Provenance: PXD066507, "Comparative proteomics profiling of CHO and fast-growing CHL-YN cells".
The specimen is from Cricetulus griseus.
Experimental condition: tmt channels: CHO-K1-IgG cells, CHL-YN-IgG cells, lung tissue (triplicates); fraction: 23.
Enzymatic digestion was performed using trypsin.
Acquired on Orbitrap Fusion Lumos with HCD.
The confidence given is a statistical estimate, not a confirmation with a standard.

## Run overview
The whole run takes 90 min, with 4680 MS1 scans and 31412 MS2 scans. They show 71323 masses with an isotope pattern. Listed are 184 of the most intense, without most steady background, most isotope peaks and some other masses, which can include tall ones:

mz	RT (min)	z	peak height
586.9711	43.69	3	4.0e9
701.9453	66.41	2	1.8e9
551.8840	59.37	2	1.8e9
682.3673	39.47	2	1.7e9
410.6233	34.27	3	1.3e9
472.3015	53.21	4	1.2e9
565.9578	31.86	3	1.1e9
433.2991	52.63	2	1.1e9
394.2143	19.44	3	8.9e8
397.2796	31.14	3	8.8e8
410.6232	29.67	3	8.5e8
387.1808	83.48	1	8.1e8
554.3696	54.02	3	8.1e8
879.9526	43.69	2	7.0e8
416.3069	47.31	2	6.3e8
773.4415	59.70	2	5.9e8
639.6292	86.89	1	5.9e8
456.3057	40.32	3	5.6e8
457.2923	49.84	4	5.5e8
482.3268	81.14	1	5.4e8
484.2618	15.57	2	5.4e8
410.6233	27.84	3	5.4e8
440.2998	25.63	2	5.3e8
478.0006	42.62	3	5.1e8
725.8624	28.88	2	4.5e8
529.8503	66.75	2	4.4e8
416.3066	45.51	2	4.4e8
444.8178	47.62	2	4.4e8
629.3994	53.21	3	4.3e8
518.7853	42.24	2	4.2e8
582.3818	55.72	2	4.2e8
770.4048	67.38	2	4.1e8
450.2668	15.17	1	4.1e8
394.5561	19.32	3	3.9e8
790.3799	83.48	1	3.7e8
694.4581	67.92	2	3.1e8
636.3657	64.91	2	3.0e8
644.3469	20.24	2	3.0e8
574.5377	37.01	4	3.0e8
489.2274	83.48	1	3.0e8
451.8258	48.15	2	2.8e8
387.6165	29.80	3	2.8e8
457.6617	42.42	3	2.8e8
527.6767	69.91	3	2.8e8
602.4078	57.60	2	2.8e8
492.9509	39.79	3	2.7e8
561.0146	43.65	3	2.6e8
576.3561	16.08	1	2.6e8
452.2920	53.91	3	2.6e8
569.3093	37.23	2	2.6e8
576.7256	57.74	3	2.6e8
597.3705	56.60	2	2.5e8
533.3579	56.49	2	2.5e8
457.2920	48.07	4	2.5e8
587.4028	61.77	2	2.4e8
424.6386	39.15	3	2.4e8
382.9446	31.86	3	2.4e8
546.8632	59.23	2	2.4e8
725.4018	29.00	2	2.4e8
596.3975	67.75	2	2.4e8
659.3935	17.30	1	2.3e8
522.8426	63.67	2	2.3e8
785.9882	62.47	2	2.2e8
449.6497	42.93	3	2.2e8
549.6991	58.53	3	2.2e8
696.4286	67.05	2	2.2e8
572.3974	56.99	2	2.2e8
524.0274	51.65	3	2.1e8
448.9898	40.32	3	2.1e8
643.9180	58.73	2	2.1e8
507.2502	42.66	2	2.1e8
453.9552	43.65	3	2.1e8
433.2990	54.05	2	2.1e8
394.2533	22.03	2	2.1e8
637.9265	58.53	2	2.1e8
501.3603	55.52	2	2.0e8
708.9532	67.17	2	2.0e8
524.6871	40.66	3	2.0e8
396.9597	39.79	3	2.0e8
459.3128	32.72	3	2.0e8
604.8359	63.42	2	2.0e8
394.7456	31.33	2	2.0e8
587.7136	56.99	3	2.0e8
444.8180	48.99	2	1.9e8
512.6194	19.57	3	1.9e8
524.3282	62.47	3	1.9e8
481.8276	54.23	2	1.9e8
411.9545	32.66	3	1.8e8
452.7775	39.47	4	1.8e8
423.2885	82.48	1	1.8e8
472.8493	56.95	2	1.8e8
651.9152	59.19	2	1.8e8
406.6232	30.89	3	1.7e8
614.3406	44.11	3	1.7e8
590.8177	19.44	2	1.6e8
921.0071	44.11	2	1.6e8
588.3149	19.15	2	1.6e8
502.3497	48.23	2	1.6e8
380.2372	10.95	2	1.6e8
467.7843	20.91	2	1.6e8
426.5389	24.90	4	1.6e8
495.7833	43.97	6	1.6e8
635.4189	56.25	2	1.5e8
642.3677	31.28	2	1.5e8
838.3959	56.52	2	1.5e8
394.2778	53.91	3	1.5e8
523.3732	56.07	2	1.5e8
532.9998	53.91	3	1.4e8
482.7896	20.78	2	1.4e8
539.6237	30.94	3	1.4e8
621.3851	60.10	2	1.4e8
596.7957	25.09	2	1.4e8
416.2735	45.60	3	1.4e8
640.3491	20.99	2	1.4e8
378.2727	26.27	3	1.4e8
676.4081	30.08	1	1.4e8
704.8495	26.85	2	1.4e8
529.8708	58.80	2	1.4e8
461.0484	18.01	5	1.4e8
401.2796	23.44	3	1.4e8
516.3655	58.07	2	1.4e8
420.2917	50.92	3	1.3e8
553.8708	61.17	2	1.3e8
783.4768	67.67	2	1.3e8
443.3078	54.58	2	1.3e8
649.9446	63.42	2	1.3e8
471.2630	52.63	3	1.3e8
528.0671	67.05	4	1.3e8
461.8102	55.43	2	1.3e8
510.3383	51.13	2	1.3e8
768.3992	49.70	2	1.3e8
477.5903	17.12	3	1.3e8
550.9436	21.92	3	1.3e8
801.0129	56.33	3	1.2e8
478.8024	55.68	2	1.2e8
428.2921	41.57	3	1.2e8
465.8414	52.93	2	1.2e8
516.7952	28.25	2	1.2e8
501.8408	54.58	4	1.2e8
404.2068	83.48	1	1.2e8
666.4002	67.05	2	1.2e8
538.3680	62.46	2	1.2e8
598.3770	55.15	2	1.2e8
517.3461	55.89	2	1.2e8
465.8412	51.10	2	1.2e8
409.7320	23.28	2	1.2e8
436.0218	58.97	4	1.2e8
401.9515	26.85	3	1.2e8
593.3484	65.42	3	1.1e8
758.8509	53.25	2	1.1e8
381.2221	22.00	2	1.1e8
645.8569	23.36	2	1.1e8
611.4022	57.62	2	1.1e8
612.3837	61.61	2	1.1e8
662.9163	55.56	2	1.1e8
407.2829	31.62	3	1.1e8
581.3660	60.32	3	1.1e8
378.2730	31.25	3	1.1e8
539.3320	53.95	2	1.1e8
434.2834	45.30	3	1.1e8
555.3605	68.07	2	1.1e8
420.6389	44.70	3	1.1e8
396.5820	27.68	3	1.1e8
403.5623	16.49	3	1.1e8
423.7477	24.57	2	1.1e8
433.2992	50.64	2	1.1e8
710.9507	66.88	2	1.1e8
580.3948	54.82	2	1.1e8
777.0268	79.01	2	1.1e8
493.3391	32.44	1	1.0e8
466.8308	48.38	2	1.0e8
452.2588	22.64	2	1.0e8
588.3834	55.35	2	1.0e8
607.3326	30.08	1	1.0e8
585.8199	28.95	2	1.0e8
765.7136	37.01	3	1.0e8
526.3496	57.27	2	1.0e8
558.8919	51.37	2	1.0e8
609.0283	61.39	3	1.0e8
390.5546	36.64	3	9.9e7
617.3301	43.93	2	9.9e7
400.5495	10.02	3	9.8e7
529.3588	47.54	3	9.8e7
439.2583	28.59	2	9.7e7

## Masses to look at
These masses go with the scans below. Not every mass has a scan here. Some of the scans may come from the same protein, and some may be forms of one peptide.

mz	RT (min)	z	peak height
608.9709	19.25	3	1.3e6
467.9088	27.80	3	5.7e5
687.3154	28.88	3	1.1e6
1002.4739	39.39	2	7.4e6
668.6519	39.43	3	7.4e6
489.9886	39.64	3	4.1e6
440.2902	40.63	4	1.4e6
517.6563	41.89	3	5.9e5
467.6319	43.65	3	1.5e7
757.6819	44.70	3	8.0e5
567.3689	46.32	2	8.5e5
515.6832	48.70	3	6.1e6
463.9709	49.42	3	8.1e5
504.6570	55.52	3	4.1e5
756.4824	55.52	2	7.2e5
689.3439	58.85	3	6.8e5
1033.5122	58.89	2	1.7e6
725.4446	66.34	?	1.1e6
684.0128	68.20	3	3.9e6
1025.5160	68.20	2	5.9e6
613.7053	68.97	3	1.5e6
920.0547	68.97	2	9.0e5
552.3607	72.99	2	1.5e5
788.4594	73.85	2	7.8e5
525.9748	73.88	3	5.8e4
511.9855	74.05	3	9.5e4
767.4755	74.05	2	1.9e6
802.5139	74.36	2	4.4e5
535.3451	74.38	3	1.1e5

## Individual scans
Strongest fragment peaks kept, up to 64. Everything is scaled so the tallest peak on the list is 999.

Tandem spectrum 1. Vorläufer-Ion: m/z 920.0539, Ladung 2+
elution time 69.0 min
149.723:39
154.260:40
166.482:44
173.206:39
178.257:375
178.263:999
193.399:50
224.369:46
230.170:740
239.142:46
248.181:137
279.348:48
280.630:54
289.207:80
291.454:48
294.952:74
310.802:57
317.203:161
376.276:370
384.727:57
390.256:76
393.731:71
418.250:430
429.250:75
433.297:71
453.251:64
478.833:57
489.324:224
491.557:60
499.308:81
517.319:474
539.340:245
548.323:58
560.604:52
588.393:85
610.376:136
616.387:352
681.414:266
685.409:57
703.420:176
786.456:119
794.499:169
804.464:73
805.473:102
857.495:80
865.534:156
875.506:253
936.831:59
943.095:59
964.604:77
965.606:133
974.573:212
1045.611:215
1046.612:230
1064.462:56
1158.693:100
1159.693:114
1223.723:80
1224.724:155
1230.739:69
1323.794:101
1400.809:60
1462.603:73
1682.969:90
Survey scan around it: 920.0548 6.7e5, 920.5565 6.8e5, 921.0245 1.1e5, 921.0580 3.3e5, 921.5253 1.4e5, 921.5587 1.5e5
Assignments: [(230.170, "tag ion"), (289.207, "a1"), (317.203, "b1"), (376.276, "y1"), (390.256, "a2"), (418.250, "b2"), (489.324, "a3"), (499.308, "b3-H2O"), (517.319, "b3"), (539.340, "y2"), (588.393, "a4"), (610.376, "y3"), (616.387, "b4"), (681.414, "y4"), (685.409, "b5-H2O"), (703.420, "b5"), (786.456, "b6-H2O"), (794.499, "y5"), (804.464, "b6"), (857.495, "b7-H2O"), (865.534, "y6"), (875.506, "b7"), (964.604, "y7"), (974.573, "b8"), (1045.611, "b9"), (1046.612, "b9 isotope"), (1158.693, "b10"), (1159.693, "b10 isotope"), (1223.723, "y10")]
Peptide call: (+229.16)-STVVSTAVALAAYK(+229.16)
Est. probability: 0.99

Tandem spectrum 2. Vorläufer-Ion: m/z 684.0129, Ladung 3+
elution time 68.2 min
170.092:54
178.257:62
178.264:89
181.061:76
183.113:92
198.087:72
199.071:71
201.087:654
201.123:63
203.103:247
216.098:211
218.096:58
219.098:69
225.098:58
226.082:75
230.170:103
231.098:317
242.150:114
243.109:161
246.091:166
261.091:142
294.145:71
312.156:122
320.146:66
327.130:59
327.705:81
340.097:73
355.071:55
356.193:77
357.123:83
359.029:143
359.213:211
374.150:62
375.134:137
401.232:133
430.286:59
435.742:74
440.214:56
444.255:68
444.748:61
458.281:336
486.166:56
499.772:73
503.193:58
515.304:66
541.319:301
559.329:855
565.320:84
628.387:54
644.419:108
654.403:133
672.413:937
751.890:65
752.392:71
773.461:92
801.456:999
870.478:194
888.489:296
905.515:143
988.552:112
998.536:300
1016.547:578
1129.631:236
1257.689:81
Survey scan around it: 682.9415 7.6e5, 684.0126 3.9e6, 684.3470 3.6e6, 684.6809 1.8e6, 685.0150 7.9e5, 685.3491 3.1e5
Assignments: [(183.113, "internal VT-H2O"), (198.087, "internal SQ-H2O"), (201.087, "y2-H2O"), (201.123, "internal VT"), (203.103, "internal TE-CO"), (216.098, "internal SQ"), (218.096, "internal NM-CO"), (219.098, "y2"), (230.170, "tag ion"), (231.098, "internal TE"), (242.150, "internal QL"), (243.109, "internal QN"), (246.091, "internal NM"), (261.091, "internal ME"), (320.146, "y3"), (356.193, "internal LQN"), (357.123, "internal NME-H2O"), (359.213, "b1"), (374.150, "internal QNM"), (375.134, "internal NME"), (430.286, "a2"), (458.281, "b2"), (503.193, "internal QNME"), (541.319, "b3-H2O"), (559.329, "b3"), (644.419, "a4"), (654.403, "b4-H2O"), (672.413, "b4"), (773.461, "a5"), (801.456, "b5"), (870.478, "b6-H2O"), (888.489, "b6"), (988.552, "a7"), (998.536, "b7-H2O"), (1016.547, "b7"), (1129.631, "b8"), (1257.689, "b9")]
Peptide call: (+229.16)-EVTLESQLQNMEVTEA
Est. probability: 0.99

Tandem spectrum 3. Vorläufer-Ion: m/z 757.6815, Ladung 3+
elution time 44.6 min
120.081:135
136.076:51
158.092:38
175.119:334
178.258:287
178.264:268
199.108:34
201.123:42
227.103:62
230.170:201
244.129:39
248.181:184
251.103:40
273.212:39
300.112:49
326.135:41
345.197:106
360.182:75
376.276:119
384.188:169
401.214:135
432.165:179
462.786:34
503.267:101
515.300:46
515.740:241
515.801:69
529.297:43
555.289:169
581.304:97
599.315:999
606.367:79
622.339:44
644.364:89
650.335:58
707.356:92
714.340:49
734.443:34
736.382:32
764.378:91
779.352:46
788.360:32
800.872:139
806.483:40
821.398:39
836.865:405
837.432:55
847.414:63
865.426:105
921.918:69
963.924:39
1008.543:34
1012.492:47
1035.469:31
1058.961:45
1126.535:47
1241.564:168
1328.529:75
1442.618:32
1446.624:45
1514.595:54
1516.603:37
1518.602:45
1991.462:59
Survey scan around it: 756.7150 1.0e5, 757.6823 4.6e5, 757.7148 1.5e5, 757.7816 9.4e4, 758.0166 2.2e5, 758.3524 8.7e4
Assignments: [(120.081, "immonium F"), (158.092, "y1-NH3"), (175.119, "y1"), (199.108, "internal PT"), (227.103, "internal PE"), (230.170, "tag ion"), (345.197, "b1"), (384.188, "y3-NH3"), (401.214, "y3"), (432.165, "internal DC(+57.02)R"), (503.267, "b3"), (515.740, "y8^2"), (581.304, "y5-H2O"), (599.315, "y5"), (622.339, "a4"), (650.335, "b4"), (707.356, "b5"), (714.340, "y6"), (736.382, "a6"), (764.378, "b6"), (779.352, "b12^2"), (836.865, "b13^2"), (837.432, "a7"), (847.414, "b7-H2O"), (865.426, "b7"), (963.924, "y17^2"), (1012.492, "b8"), (1126.535, "b9"), (1241.564, "b10")]
Peptide call: (+229.16)-N(+0.98)GTFGGTFNDC(+57.02)RDPTPER
Est. probability: 0.99

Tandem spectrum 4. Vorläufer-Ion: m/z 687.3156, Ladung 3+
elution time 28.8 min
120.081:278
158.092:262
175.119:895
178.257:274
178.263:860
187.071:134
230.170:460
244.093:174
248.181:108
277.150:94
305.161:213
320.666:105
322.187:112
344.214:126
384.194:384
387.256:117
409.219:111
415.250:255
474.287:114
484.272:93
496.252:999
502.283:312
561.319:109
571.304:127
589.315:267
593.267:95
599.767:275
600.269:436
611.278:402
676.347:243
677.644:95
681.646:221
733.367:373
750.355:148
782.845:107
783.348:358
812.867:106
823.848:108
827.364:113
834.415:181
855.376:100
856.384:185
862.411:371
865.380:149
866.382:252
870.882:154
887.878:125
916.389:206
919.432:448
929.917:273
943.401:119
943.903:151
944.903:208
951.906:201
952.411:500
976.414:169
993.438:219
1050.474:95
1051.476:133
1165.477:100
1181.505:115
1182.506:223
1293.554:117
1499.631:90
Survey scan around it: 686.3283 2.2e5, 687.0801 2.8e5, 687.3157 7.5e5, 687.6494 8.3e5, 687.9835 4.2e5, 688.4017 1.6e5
Assignments: [(120.081, "immonium F"), (158.092, "y1-NH3"), (175.119, "y1"), (187.071, "internal GE"), (230.170, "tag ion"), (244.093, "internal QD"), (305.161, "y2-NH3"), (322.187, "y2"), (344.214, "b2"), (384.194, "y6^2"), (387.256, "a3"), (409.219, "y3"), (415.250, "b3"), (474.287, "a4"), (484.272, "b4-H2O"), (496.252, "y4"), (502.283, "b4"), (561.319, "a5"), (571.304, "b5-H2O"), (589.315, "b5"), (593.267, "y5-H2O"), (599.767, "y10^2"), (611.278, "y5"), (676.347, "b6"), (681.646, "p-NH3^3"), (733.367, "b7"), (750.355, "y6-NH3"), (782.845, "b14^2"), (834.415, "a8"), (862.411, "b8"), (865.380, "y7-NH3"), (919.432, "b9"), (993.438, "y8-NH3"), (1050.474, "b10"), (1181.505, "y10-NH3"), (1293.554, "b12")]
Peptide call: (+229.16)-GGASSSGEGMQDRDSSFR
Est. probability: 0.99

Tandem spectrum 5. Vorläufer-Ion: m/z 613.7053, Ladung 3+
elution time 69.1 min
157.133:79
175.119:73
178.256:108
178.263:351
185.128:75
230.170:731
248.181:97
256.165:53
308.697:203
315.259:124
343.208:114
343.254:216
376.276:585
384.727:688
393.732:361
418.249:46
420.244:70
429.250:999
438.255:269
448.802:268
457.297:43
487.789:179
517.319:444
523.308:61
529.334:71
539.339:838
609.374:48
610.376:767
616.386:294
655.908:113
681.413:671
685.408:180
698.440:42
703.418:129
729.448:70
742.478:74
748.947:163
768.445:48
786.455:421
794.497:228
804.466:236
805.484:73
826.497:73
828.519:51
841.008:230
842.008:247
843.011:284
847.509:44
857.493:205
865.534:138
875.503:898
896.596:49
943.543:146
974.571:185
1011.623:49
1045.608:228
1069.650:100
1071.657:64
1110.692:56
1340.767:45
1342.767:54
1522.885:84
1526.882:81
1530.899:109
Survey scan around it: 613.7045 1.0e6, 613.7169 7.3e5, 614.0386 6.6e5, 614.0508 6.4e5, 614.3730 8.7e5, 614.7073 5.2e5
Same neutral mass as scan 1, at another charge and at about the same time. Recurring here: scan 1's b8, b9, y1, y2, y3, y4, y5 and y6.
Assignments: [(157.133, "internal AL-CO"), (185.128, "internal AL"), (230.170, "tag ion"), (256.165, "internal ALA"), (376.276, "y1"), (418.249, "b2"), (517.319, "b3"), (539.339, "y2"), (610.376, "y3"), (616.386, "b4"), (681.413, "y4"), (685.408, "b5-H2O"), (703.418, "b5"), (786.455, "b6-H2O"), (794.497, "y5"), (804.466, "b6"), (847.509, "a7"), (857.493, "b7-H2O"), (865.534, "y6"), (875.503, "b7"), (974.571, "b8"), (1045.608, "b9")]
Peptide call: (+229.16)-STVVSTAVALAAYK(+229.16)
Est. probability: 0.99

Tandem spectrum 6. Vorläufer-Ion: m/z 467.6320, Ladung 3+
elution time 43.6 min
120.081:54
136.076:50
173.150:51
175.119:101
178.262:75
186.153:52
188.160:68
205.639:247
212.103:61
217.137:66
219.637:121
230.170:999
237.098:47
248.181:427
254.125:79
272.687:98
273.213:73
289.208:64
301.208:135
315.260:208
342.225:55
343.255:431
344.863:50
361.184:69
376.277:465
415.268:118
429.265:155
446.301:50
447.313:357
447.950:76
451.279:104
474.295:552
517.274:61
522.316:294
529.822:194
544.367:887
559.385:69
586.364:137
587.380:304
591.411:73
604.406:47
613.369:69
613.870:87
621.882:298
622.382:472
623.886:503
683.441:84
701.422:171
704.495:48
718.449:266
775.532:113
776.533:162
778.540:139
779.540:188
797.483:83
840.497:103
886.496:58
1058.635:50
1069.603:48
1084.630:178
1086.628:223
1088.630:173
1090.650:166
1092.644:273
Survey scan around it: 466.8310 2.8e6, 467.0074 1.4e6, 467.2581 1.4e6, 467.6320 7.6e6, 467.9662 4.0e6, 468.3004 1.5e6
Assignments: [(230.170, "tag ion"), (272.687, "y3^2"), (315.260, "a1"), (342.225, "y4-NH3^2"), (343.255, "b1"), (376.277, "y1"), (429.265, "b5^2"), (446.301, "a2"), (447.313, "y2"), (474.295, "b2"), (529.822, "y7^2"), (544.367, "y3"), (559.385, "a3"), (587.380, "b3"), (683.441, "y4-NH3"), (701.422, "b4"), (797.483, "y5-NH3"), (840.497, "b5-NH3"), (1058.635, "y7")]
Peptide call: (+229.16)-IMINRPAK(+229.16)
Est. probability: 0.65
Lower-ranked matches: (+229.16)-IMLNRPAK(+229.16), probability 0.30
The sequence fits with Ile and with Leu.

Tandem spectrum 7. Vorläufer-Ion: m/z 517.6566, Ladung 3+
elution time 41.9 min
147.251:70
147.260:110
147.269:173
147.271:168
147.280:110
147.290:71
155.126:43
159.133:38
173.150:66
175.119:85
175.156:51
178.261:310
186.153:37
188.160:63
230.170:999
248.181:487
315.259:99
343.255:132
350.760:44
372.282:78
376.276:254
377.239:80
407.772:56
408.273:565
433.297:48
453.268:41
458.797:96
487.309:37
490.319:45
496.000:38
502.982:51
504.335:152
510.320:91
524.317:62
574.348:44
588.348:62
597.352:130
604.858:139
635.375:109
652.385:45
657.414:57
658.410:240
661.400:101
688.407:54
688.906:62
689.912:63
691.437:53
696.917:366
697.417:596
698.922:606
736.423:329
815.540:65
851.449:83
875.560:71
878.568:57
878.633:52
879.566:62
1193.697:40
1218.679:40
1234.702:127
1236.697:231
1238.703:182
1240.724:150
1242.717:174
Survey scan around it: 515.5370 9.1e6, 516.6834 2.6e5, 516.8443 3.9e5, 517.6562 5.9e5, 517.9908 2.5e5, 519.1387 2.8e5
Assignments: [(230.170, "tag ion"), (315.259, "a1"), (343.255, "b1"), (350.760, "b2^2"), (376.276, "y1"), (408.273, "b3^2"), (458.797, "b4^2"), (487.309, "y2-NH3"), (504.335, "y2"), (524.317, "b5^2"), (588.348, "b6^2"), (604.858, "y6^2"), (635.375, "y3"), (736.423, "y4"), (815.540, "b3"), (851.449, "y5")]
Peptide call: (+229.16)-LK(+229.16)DTMQK(+229.16)
Est. probability: 0.99

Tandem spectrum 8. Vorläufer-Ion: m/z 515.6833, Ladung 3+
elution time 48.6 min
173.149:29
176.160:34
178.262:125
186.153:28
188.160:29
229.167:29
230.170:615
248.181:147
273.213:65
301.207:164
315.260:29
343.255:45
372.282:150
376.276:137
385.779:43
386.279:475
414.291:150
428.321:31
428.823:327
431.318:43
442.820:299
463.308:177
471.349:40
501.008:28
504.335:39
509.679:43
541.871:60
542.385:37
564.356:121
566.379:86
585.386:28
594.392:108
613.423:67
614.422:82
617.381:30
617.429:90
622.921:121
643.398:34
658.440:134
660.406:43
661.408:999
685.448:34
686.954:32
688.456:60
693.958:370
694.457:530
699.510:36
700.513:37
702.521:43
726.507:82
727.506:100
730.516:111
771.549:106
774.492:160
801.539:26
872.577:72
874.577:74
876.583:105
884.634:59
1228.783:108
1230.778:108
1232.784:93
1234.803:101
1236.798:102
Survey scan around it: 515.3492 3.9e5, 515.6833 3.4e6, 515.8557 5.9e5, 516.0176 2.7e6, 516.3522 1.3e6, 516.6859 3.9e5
Assignments: [(230.170, "tag ion"), (273.213, "a1"), (301.207, "b1"), (376.276, "y1"), (386.279, "b3^2"), (414.291, "b2"), (442.820, "b4^2"), (463.308, "y2"), (471.349, "internal LK(+229.16)"), (509.679, "p-H2O^3"), (541.871, "b6^2"), (564.356, "y3"), (566.379, "y6^2"), (585.386, "b7^2"), (622.921, "y7^2"), (643.398, "y4-H2O"), (661.408, "y4"), (771.549, "b3"), (774.492, "y5"), (884.634, "b4")]
Peptide call: (+229.16)-ALK(+229.16)IPTSK(+229.16)
Est. probability: 0.99

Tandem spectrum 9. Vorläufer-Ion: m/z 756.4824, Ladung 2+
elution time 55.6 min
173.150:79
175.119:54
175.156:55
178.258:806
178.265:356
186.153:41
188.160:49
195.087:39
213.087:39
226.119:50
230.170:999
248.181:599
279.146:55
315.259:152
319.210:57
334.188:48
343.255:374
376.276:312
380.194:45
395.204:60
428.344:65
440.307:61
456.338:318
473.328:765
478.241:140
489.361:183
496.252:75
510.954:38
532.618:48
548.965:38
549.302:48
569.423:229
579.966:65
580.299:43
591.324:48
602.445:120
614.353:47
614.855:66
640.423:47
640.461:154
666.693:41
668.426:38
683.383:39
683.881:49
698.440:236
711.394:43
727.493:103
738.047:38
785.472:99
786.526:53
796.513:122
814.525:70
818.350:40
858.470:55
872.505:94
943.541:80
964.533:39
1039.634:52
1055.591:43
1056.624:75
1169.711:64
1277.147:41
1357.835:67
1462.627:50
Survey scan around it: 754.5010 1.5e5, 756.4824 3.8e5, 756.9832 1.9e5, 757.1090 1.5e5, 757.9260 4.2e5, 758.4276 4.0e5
Assignments: [(230.170, "tag ion"), (315.259, "a1"), (343.255, "b1"), (376.276, "y1"), (428.344, "a2"), (456.338, "b2"), (473.328, "y2"), (569.423, "b3"), (640.461, "b4"), (698.440, "y4"), (727.493, "b5"), (785.472, "y5"), (786.526, "a6"), (796.513, "b6-H2O"), (814.525, "b6"), (872.505, "y6"), (943.541, "y7"), (1039.634, "b8"), (1056.624, "y8"), (1169.711, "y9")]
Peptide call: (+229.16)-LILASSPQPK(+229.16)
Est. probability: 0.99

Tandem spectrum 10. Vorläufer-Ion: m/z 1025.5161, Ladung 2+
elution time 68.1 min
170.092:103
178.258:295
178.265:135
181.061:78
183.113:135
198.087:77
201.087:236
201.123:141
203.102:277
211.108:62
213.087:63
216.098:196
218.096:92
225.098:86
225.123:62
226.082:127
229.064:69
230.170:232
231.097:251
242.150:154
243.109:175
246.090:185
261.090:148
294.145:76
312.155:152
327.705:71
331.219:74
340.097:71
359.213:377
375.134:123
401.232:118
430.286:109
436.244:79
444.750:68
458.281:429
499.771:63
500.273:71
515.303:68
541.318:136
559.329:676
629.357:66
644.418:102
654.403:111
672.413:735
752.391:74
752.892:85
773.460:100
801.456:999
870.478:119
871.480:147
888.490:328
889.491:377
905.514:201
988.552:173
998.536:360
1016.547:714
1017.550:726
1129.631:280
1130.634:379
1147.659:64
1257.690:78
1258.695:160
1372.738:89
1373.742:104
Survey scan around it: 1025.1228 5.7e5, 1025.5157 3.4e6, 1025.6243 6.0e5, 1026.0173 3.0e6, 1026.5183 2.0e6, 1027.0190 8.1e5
Same neutral mass as scan 2, in a different charge state and at about the same time. Recurring here: scan 2's b2, b3, b4, b5, b6, b7, b8 and b9.
Assignments: [(183.113, "internal VT-H2O"), (198.087, "internal SQ-H2O"), (201.087, "y2-H2O"), (201.123, "internal VT"), (203.102, "internal TE-CO"), (213.087, "internal TE-H2O"), (216.098, "internal SQ"), (218.096, "internal NM-CO"), (230.170, "tag ion"), (231.097, "internal TE"), (242.150, "internal QL"), (243.109, "internal QN"), (246.090, "internal NM"), (261.090, "internal ME"), (331.219, "a1"), (359.213, "b1"), (375.134, "internal NME"), (430.286, "a2"), (458.281, "b2"), (541.318, "b3-H2O"), (559.329, "b3"), (644.418, "a4"), (654.403, "b4-H2O"), (672.413, "b4"), (773.460, "a5"), (801.456, "b5"), (870.478, "b6-H2O"), (888.490, "b6"), (988.552, "a7"), (998.536, "b7-H2O"), (1016.547, "b7"), (1017.550, "b7 isotope"), (1129.631, "b8"), (1130.634, "b8 isotope"), (1257.690, "b9")]
Peptide call: (+229.16)-EVTLESQLQNMEVTEA
Est. probability: 0.99

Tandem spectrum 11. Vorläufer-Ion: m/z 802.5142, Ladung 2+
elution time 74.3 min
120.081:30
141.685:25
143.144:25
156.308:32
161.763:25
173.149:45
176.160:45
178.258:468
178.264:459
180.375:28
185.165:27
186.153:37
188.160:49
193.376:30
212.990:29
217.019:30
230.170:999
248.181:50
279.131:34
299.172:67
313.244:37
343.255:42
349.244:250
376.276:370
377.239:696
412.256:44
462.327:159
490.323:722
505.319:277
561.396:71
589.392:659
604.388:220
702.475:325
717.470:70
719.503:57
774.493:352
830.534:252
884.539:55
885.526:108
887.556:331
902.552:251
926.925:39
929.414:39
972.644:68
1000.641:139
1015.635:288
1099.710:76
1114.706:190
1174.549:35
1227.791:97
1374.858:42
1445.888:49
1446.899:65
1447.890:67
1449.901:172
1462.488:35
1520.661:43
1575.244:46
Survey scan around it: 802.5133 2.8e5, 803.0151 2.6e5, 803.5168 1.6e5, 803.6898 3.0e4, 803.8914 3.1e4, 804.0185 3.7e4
Assignments: [(120.081, "immonium F"), (230.170, "tag ion"), (299.172, "internal LQG"), (349.244, "a1"), (376.276, "y1"), (377.239, "b1"), (412.256, "internal LQGL"), (462.327, "a2"), (490.323, "b2"), (505.319, "y2"), (561.396, "a3"), (589.392, "b3"), (604.388, "y3"), (702.475, "b4"), (717.470, "y4"), (774.493, "y5"), (830.534, "b5"), (884.539, "y6-H2O"), (885.526, "y6-NH3"), (887.556, "b6"), (902.552, "y6"), (972.644, "a7"), (1000.641, "b7"), (1015.635, "y7"), (1099.710, "b8"), (1114.706, "y8"), (1227.791, "y9")]
Peptide call: (+229.16)-FIVLQGLVEK(+229.16)
Est. probability: 0.99

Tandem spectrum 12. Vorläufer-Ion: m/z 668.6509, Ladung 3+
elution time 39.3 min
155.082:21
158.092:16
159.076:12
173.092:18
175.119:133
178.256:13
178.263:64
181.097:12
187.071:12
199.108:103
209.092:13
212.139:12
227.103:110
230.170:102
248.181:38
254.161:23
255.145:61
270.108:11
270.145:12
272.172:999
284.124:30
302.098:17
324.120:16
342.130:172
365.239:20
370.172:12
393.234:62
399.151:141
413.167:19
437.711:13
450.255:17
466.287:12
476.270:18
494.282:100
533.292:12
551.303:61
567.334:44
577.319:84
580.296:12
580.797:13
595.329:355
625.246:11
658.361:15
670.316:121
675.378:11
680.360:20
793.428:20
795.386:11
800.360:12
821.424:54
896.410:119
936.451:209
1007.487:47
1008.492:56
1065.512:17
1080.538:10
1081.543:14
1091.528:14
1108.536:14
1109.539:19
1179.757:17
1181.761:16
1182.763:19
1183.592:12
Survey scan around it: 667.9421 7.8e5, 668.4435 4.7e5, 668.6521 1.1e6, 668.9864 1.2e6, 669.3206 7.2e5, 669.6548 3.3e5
Assignments: [(155.082, "internal PG"), (158.092, "y1-NH3"), (159.076, "internal DA-CO"), (173.092, "internal AT"), (175.119, "y1"), (181.097, "internal TP-H2O"), (187.071, "internal DA"), (199.108, "internal TP"), (209.092, "internal PE-H2O"), (227.103, "internal PE"), (230.170, "tag ion"), (254.161, "y2-H2O"), (255.145, "y2-NH3"), (270.145, "internal ATP"), (272.172, "y2"), (284.124, "internal EPG"), (302.098, "internal GED"), (324.120, "internal PED-H2O"), (342.130, "internal PED"), (365.239, "a1"), (370.172, "y3-NH3"), (393.234, "b1"), (399.151, "internal PGED"), (413.167, "internal PEDA"), (466.287, "a2"), (476.270, "b2-H2O"), (494.282, "b2"), (567.334, "a3"), (577.319, "b3-H2O"), (595.329, "b3"), (625.246, "internal PEPGED"), (670.316, "y6"), (793.428, "a5"), (821.424, "b5"), (896.410, "y8"), (936.451, "b6"), (1007.487, "b7"), (1008.492, "b7 isotope"), (1080.538, "a8"), (1108.536, "b8"), (1109.539, "b8 isotope")]
Peptide call: (+229.16)-YTTPEDATPEPGEDPR
Est. probability: 0.99

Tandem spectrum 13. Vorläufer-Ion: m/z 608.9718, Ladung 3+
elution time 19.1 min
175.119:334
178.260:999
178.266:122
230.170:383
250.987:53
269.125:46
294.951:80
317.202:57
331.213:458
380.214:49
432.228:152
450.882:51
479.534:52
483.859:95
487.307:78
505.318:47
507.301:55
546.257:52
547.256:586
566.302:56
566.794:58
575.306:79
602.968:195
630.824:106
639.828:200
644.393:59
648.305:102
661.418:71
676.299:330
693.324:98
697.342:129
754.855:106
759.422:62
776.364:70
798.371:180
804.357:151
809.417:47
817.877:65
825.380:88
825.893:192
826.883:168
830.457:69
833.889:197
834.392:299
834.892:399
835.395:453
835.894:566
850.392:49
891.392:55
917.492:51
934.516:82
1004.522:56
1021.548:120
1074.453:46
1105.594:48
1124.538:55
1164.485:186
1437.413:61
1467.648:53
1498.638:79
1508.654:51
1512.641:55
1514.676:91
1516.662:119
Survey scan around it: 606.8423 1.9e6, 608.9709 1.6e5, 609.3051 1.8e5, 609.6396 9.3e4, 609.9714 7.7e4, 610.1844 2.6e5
Assignments: [(175.119, "y1"), (230.170, "tag ion"), (317.202, "b1"), (331.213, "y3^2"), (380.214, "y4-NH3^2"), (432.228, "b2"), (487.307, "internal K(+229.16)E"), (547.256, "b3"), (566.302, "y8-H2O^2"), (566.794, "y8-NH3^2"), (575.306, "y8^2"), (602.968, "p-H2O^3"), (630.824, "y9-H2O^2"), (639.828, "y9^2"), (644.393, "y3-NH3"), (648.305, "a4"), (661.418, "y3"), (676.299, "b4"), (697.342, "y10^2"), (754.855, "y11^2"), (759.422, "y4-NH3"), (776.364, "a5"), (804.357, "b5"), (825.893, "b11^2"), (830.457, "y5-NH3"), (891.392, "b6"), (917.492, "y6-NH3"), (934.516, "y6"), (1004.522, "y7-NH3"), (1021.548, "y7"), (1164.485, "b9")]
Peptide call: (+229.16)-SDDEQSSADK(+229.16)ER
Est. probability: 0.99

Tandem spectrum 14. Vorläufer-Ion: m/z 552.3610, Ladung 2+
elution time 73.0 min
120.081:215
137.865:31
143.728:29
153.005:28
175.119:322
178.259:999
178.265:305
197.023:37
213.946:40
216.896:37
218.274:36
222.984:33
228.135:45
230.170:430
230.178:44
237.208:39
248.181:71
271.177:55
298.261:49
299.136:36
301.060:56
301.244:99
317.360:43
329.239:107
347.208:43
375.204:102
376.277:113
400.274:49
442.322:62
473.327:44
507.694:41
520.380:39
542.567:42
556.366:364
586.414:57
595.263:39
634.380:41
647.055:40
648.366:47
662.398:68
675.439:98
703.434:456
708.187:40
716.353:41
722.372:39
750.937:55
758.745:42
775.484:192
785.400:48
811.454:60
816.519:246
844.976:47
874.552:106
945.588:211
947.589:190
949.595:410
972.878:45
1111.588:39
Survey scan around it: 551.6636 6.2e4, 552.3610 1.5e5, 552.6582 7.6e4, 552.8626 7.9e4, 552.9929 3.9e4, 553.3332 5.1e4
Assignments: [(120.081, "immonium F"), (175.119, "y1"), (230.170, "tag ion"), (271.177, "y2-NH3"), (301.244, "a1"), (329.239, "b1"), (375.204, "internal LNF"), (442.322, "b2"), (556.366, "b3"), (662.398, "y5"), (675.439, "a4"), (703.434, "b4"), (775.484, "y6"), (816.519, "b5")]
Peptide call: (+229.16)-VLNFLIR
Est. probability: 0.98

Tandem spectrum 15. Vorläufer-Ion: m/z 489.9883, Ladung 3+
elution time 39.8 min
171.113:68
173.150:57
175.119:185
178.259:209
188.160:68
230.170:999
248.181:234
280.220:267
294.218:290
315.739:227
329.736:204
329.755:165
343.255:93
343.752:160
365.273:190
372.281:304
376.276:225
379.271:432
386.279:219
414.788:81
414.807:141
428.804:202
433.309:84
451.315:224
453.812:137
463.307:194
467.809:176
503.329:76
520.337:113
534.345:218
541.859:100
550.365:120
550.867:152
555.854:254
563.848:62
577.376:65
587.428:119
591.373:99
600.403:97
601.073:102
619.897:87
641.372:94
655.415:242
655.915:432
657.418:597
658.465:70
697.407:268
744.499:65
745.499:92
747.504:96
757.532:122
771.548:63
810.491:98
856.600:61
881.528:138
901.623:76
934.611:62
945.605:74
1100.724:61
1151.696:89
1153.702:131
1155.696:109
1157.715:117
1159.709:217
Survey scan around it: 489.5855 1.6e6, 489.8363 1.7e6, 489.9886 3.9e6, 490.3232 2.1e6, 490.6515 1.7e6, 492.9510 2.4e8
Assignments: [(230.170, "tag ion"), (294.218, "b1^2"), (329.736, "b2^2"), (376.276, "y1"), (386.279, "b3^2"), (463.307, "y2"), (467.809, "b4^2"), (503.329, "b5^2"), (534.345, "y3"), (587.428, "b1"), (658.465, "b2"), (697.407, "y4"), (771.548, "b3"), (810.491, "y5"), (881.528, "y6"), (934.611, "b4")]
Peptide call: (+229.16)-K(+229.16)AIYASK(+229.16)
Est. probability: 0.50
Lower-ranked matches: (+229.16)-K(+229.16)ALYASK(+229.16), probability 0.50
The sequence fits with Ile and with Leu.

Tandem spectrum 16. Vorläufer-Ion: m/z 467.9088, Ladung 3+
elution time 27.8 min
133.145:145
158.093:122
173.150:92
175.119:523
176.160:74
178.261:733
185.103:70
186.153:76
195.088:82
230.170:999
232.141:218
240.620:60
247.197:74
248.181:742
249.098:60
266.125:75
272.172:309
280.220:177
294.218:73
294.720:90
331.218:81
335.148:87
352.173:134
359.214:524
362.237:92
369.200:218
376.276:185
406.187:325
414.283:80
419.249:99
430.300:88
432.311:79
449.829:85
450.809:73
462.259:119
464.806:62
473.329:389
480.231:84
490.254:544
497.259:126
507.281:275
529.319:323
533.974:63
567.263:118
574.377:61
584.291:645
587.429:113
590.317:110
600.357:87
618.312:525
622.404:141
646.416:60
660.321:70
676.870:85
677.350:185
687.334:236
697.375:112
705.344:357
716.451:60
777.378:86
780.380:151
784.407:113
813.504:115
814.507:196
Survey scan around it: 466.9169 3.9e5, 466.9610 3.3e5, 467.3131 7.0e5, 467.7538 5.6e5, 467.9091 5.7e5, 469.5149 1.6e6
Assignments: [(158.093, "y1-NH3"), (175.119, "y1"), (185.103, "y3^2"), (195.088, "internal HG"), (230.170, "tag ion"), (232.141, "y2"), (240.620, "y4-NH3^2"), (266.125, "internal QH"), (331.218, "a1"), (352.173, "y3-NH3"), (359.214, "b1"), (369.200, "y3"), (462.259, "a2"), (480.231, "y4-NH3"), (490.254, "b2"), (497.259, "y4"), (567.263, "y5-NH3"), (584.291, "y5"), (590.317, "a3"), (618.312, "b3"), (677.350, "a4"), (687.334, "b4-H2O"), (697.375, "y6"), (705.344, "b4"), (784.407, "y7")]
Peptide call: (+229.16)-EMQSLSQHGR
Est. probability: 0.99

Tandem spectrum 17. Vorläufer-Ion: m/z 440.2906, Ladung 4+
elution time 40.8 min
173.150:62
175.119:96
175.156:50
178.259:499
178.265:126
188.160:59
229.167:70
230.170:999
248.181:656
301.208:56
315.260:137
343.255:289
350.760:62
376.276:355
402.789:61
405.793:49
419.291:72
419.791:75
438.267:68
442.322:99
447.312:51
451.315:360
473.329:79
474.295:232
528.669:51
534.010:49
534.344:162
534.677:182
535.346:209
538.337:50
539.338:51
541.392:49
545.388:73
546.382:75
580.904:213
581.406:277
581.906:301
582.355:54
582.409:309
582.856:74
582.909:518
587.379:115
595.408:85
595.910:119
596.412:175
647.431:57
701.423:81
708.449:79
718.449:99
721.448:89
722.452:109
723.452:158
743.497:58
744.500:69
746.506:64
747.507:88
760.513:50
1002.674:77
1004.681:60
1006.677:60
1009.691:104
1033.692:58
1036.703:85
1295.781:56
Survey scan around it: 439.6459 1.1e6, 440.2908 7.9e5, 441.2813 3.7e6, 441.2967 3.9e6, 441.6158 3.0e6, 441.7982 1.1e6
Assignments: [(230.170, "tag ion"), (315.260, "a1"), (343.255, "b1"), (376.276, "y1"), (402.789, "y3^2"), (451.315, "y4^2"), (474.295, "b2"), (587.379, "b3"), (701.423, "b4"), (708.449, "y8^2")]
Peptide call: (+229.16)-IMINRPAK(+229.16)K(+229.16)
Est. probability: 0.65
Lower-ranked matches: (+229.16)-IMLNRPAK(+229.16)K(+229.16), probability 0.30
The sequence fits with Ile and with Leu.

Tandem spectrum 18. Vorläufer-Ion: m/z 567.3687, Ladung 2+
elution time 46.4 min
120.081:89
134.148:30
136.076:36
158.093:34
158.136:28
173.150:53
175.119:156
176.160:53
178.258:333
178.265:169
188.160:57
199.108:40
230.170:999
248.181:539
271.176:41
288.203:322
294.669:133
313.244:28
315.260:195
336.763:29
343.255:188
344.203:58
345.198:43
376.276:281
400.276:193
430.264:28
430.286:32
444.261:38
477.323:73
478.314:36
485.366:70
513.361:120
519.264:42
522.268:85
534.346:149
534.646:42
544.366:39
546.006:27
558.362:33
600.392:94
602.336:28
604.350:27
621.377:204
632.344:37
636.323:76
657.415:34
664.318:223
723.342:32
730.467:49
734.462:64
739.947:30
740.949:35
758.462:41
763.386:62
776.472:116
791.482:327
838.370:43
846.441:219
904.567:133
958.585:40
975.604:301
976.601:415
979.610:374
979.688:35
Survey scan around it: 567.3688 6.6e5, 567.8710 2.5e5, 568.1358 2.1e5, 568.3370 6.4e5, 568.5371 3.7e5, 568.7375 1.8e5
Assignments: [(230.170, "tag ion"), (315.260, "a1"), (343.255, "b1"), (376.276, "y1"), (400.276, "b2"), (477.323, "y2"), (485.366, "a3"), (513.361, "b3"), (534.346, "y3"), (558.362, "p-H2O^2"), (600.392, "b4"), (604.350, "y4-NH3"), (621.377, "y4"), (657.415, "b5"), (730.467, "a6"), (734.462, "y5"), (758.462, "b6"), (791.482, "y6")]
Peptide call: (+229.16)-LGLSGTK(+229.16)
Est. probability: 0.98

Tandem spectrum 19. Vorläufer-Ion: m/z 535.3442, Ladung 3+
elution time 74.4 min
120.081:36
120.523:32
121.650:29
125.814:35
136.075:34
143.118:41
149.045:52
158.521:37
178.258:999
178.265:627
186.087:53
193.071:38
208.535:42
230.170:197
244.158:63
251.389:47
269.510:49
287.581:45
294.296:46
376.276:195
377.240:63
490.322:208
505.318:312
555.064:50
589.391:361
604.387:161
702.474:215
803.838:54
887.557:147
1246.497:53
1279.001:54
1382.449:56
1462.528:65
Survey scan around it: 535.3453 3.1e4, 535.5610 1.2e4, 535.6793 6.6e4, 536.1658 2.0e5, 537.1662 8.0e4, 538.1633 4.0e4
The same neutral mass as scan 11, in a different charge state and at about the same time. Shared peaks include scan 11's b1, b2, b3, b4, b6, y1, y2 and y3.
Assignments: [(120.081, "immonium F"), (230.170, "tag ion"), (244.158, "y2-H2O^2"), (376.276, "y1"), (377.240, "b1"), (490.322, "b2"), (505.318, "y2"), (589.391, "b3"), (604.387, "y3"), (702.474, "b4"), (887.557, "b6")]
Peptide call: (+229.16)-FIVLQGLVEK(+229.16)
Est. probability: 0.99

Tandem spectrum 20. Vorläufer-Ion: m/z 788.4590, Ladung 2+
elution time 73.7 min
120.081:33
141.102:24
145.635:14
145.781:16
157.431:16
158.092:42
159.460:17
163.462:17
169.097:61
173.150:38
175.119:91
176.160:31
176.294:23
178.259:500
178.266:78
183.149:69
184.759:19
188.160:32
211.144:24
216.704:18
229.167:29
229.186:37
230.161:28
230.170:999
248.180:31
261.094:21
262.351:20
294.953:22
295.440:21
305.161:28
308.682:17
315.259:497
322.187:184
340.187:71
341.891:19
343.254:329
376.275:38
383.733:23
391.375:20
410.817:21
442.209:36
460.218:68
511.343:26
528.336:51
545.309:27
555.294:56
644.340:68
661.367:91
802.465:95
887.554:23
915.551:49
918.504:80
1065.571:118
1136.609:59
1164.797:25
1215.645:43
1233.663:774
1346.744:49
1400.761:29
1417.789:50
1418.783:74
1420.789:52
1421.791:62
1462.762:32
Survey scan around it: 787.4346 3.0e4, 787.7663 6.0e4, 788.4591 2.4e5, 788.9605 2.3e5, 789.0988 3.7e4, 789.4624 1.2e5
Assignments: [(120.081, "immonium F"), (141.102, "internal PA-CO"), (158.092, "y1-NH3"), (169.097, "internal PA"), (175.119, "y1"), (183.149, "internal IP-CO"), (211.144, "internal IP"), (230.170, "tag ion"), (305.161, "y2-NH3"), (315.259, "a1"), (322.187, "y2"), (340.187, "internal PIE"), (343.254, "b1"), (460.218, "internal PAFGS"), (511.343, "b3"), (644.340, "y5-NH3"), (661.367, "y5"), (802.465, "b6"), (887.554, "a7"), (915.551, "b7"), (918.504, "y8"), (1065.571, "y9"), (1136.609, "y10"), (1215.645, "y11-H2O"), (1233.663, "y11")]
Peptide call: (+229.16)-IPAFGSIPIEFR
Est. probability: 0.99

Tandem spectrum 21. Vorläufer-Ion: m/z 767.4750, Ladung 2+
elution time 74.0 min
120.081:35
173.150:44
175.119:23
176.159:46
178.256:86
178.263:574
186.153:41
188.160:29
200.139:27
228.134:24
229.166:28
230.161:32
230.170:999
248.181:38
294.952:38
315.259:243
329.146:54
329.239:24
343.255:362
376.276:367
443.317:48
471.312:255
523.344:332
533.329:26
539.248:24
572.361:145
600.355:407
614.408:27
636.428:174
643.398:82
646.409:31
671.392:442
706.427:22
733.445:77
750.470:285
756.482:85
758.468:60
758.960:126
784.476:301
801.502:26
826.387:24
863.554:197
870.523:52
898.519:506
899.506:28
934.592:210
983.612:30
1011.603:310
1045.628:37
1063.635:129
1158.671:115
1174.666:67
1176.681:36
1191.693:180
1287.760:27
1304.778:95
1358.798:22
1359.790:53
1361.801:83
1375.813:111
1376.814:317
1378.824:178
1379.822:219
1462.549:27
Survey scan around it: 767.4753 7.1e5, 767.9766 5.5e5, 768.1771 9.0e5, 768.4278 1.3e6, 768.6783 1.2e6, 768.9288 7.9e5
Assignments: [(120.081, "immonium F"), (200.139, "internal LN-CO"), (228.134, "internal LN"), (230.170, "tag ion"), (315.259, "a1"), (329.146, "internal QEA"), (343.255, "b1"), (376.276, "y1"), (443.317, "a2"), (471.312, "b2"), (523.344, "y2"), (572.361, "a3"), (600.355, "b3"), (636.428, "y3"), (643.398, "a4"), (671.392, "b4"), (733.445, "y4-NH3"), (750.470, "y4"), (756.482, "a5"), (758.468, "p-H2O^2"), (758.960, "p-NH3^2"), (784.476, "b5"), (863.554, "y5"), (870.523, "a6"), (898.519, "b6"), (934.592, "y6"), (983.612, "a7"), (1011.603, "b7"), (1045.628, "y7-H2O"), (1063.635, "y7"), (1158.671, "b8"), (1174.666, "y8-NH3"), (1191.693, "y8")]
Peptide call: (+229.16)-LQEALNLFK(+229.16)
Est. probability: 0.99

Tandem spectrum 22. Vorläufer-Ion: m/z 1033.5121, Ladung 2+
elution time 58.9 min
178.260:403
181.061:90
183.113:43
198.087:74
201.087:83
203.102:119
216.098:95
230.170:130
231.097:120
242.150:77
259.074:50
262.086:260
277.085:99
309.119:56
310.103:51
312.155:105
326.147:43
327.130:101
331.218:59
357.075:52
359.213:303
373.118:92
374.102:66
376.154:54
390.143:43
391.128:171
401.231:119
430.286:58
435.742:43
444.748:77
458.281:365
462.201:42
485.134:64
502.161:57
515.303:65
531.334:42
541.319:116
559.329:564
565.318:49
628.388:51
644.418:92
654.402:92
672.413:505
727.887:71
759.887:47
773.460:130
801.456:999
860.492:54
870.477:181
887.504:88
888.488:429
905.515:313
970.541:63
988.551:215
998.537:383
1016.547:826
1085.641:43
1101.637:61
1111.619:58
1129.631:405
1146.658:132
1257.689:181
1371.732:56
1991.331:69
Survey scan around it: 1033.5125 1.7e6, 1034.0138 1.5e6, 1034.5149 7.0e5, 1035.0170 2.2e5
Relative to scan 10, the neutral mass is about 15.99 Da heavier. Recurring here: scan 10's b2, b3, b4, b5, b6, b7, b8 and b9.
Assignments: [(198.087, "internal SQ-H2O"), (201.087, "y2-H2O"), (203.102, "internal TE-CO"), (216.098, "internal SQ"), (230.170, "tag ion"), (231.097, "internal TE"), (242.150, "internal QL"), (259.074, "internal M(+15.99)E-H2O"), (262.086, "internal NM(+15.99)"), (277.085, "internal M(+15.99)E"), (331.218, "a1"), (359.213, "b1"), (373.118, "internal NM(+15.99)E-H2O"), (376.154, "internal M(+15.99)EV"), (390.143, "internal QNM(+15.99)"), (391.128, "internal NM(+15.99)E"), (430.286, "a2"), (458.281, "b2"), (531.334, "a3"), (541.319, "b3-H2O"), (559.329, "b3"), (644.418, "a4"), (654.402, "b4-H2O"), (672.413, "b4"), (773.460, "a5"), (801.456, "b5"), (860.492, "a6"), (870.477, "b6-H2O"), (888.488, "b6"), (988.551, "a7"), (998.537, "b7-H2O"), (1016.547, "b7"), (1101.637, "a8"), (1111.619, "b8-H2O"), (1129.631, "b8"), (1257.689, "b9"), (1371.732, "b10")]
Peptide call: (+229.16)-EVTLESQLQNM(+15.99)EVTEA
Est. probability: 0.99

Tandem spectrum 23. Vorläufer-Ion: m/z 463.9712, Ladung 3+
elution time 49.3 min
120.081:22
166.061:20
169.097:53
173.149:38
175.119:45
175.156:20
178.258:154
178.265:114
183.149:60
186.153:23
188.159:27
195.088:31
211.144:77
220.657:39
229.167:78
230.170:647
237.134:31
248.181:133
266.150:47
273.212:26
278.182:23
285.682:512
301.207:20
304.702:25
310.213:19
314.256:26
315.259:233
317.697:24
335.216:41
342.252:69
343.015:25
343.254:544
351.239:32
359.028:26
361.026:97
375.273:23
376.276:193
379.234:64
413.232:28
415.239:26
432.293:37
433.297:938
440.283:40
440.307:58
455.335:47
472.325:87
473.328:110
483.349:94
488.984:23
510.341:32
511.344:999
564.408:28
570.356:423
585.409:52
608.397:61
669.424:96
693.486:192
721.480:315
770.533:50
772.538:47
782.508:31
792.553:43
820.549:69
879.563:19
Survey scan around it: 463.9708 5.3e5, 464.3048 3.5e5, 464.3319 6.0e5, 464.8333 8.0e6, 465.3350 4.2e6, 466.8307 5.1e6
Assignments: [(169.097, "internal PA"), (183.149, "internal PL-CO"), (195.088, "internal HG"), (211.144, "internal PL"), (230.170, "tag ion"), (237.134, "internal VH"), (266.150, "internal PAP"), (285.682, "y3^2"), (310.213, "internal PLV"), (315.259, "a1"), (335.216, "y4^2"), (343.254, "b1"), (376.276, "y1"), (379.234, "internal PAPL"), (433.297, "y2"), (440.283, "y6^2"), (440.307, "b2"), (483.349, "a3"), (511.344, "b3"), (570.356, "y3"), (608.397, "b4"), (669.424, "y4"), (693.486, "a5"), (721.480, "b5"), (782.508, "y5"), (792.553, "a6"), (820.549, "b6"), (879.563, "y6")]
Peptide call: (+229.16)-IPAPLVHGK(+229.16)
Est. probability: 0.99

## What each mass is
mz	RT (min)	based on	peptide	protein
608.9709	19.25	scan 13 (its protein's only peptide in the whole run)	(+229.16)-SDDEQSSADK(+229.16)ER	Arnt (rests on one peptide)
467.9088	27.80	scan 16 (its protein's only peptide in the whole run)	(+229.16)-EMQSLSQHGR	Secretory carrier-associated membrane protein (A0A8C2LK13) (rests on one peptide)
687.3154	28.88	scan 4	(+229.16)-GGASSSGEGMQDRDSSFR	A-kinase anchor protein 8 (A0A061HZM1)
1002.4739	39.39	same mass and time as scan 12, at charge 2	(+229.16)-YTTPEDATPEPGEDPR	GNAS
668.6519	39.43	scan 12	(+229.16)-YTTPEDATPEPGEDPR	GNAS
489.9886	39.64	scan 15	(+229.16)-K(+229.16)AIYASK(+229.16) (I or L uncertain)	Xanthine dehydrogenase/oxidase (A0A061I0X3)
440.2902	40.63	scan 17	(+229.16)-IMINRPAK(+229.16)K(+229.16) (I or L uncertain)	Transcription factor BTF3 (G3I0G1)
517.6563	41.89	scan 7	(+229.16)-LK(+229.16)DTMQK(+229.16)	Xanthine dehydrogenase/oxidase (A0A061I0X3)
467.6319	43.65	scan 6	(+229.16)-IMINRPAK(+229.16) (I or L uncertain)	Transcription factor BTF3 (G3I0G1)
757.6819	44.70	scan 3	(+229.16)-N(+0.98)GTFGGTFNDC(+57.02)RDPTPER	A-kinase anchor protein 8 (A0A061HZM1)
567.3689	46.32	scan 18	(+229.16)-LGLSGTK(+229.16)	Xanthine dehydrogenase/oxidase (A0A061I0X3)
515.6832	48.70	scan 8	(+229.16)-ALK(+229.16)IPTSK(+229.16)	Xanthine dehydrogenase/oxidase (A0A061I0X3)
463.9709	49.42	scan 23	(+229.16)-IPAPLVHGK(+229.16)	Ckmt1b
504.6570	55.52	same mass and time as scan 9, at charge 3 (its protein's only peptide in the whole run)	(+229.16)-LILASSPQPK(+229.16)	Family with sequence homology 193, member A (A0A8C2LV67) (rests on one peptide)
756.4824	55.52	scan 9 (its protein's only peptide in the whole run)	(+229.16)-LILASSPQPK(+229.16)	Family with sequence homology 193, member A (A0A8C2LV67) (rests on one peptide)
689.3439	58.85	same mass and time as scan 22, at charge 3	(+229.16)-EVTLESQLQNM(+15.99)EVTEA	SARS1
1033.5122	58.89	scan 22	(+229.16)-EVTLESQLQNM(+15.99)EVTEA	SARS1
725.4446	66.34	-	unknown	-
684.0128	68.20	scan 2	(+229.16)-EVTLESQLQNMEVTEA	SARS1
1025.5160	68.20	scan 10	(+229.16)-EVTLESQLQNMEVTEA	SARS1
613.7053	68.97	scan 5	(+229.16)-STVVSTAVALAAYK(+229.16)	Xanthine dehydrogenase/oxidase (A0A061I0X3)
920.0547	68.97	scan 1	(+229.16)-STVVSTAVALAAYK(+229.16)	Xanthine dehydrogenase/oxidase (A0A061I0X3)
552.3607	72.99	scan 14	(+229.16)-VLNFLIR	Transcription factor BTF3 (G3I0G1)
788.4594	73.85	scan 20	(+229.16)-IPAFGSIPIEFR	Xanthine dehydrogenase/oxidase (A0A061I0X3)
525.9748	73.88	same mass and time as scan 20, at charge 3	(+229.16)-IPAFGSIPIEFR	Xanthine dehydrogenase/oxidase (A0A061I0X3)
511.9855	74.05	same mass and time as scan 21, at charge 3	(+229.16)-LQEALNLFK(+229.16)	GNAS
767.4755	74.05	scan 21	(+229.16)-LQEALNLFK(+229.16)	GNAS
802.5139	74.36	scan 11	(+229.16)-FIVLQGLVEK(+229.16)	Transcription factor BTF3 (G3I0G1)
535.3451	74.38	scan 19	(+229.16)-FIVLQGLVEK(+229.16)	Transcription factor BTF3 (G3I0G1)

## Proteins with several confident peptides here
- Scans 1, 5, 7, 8, 15, 18 and 20: 6 peptides of Xanthine dehydrogenase/oxidase (H671_7g18408, A0A061I0X3). These scans cover residues 122-128, 306-312, 893-906, 1141-1148, 1317-1328 and 1339-1345 of its 1420 residues.
- Scans 3 and 4: 2 peptides of A-kinase anchor protein 8 (H671_5g15142, A0A061HZM1). These scans cover residues 735-752 and 788-805 of its 1327 residues.
- Scans 6, 11, 14, 17 and 19: 4 peptides of Transcription factor BTF3 (I79_016847, G3I0G1). These scans cover residues 352-360, 422-428 and 464-473 of its 528 residues.
- Scans 12 and 21: 2 peptides of Guanine nucleotide-binding protein G(s) subunit alpha (GNAS, Q8R4A8). These scans cover residues 266-274 and 318-333 of its 394 residues.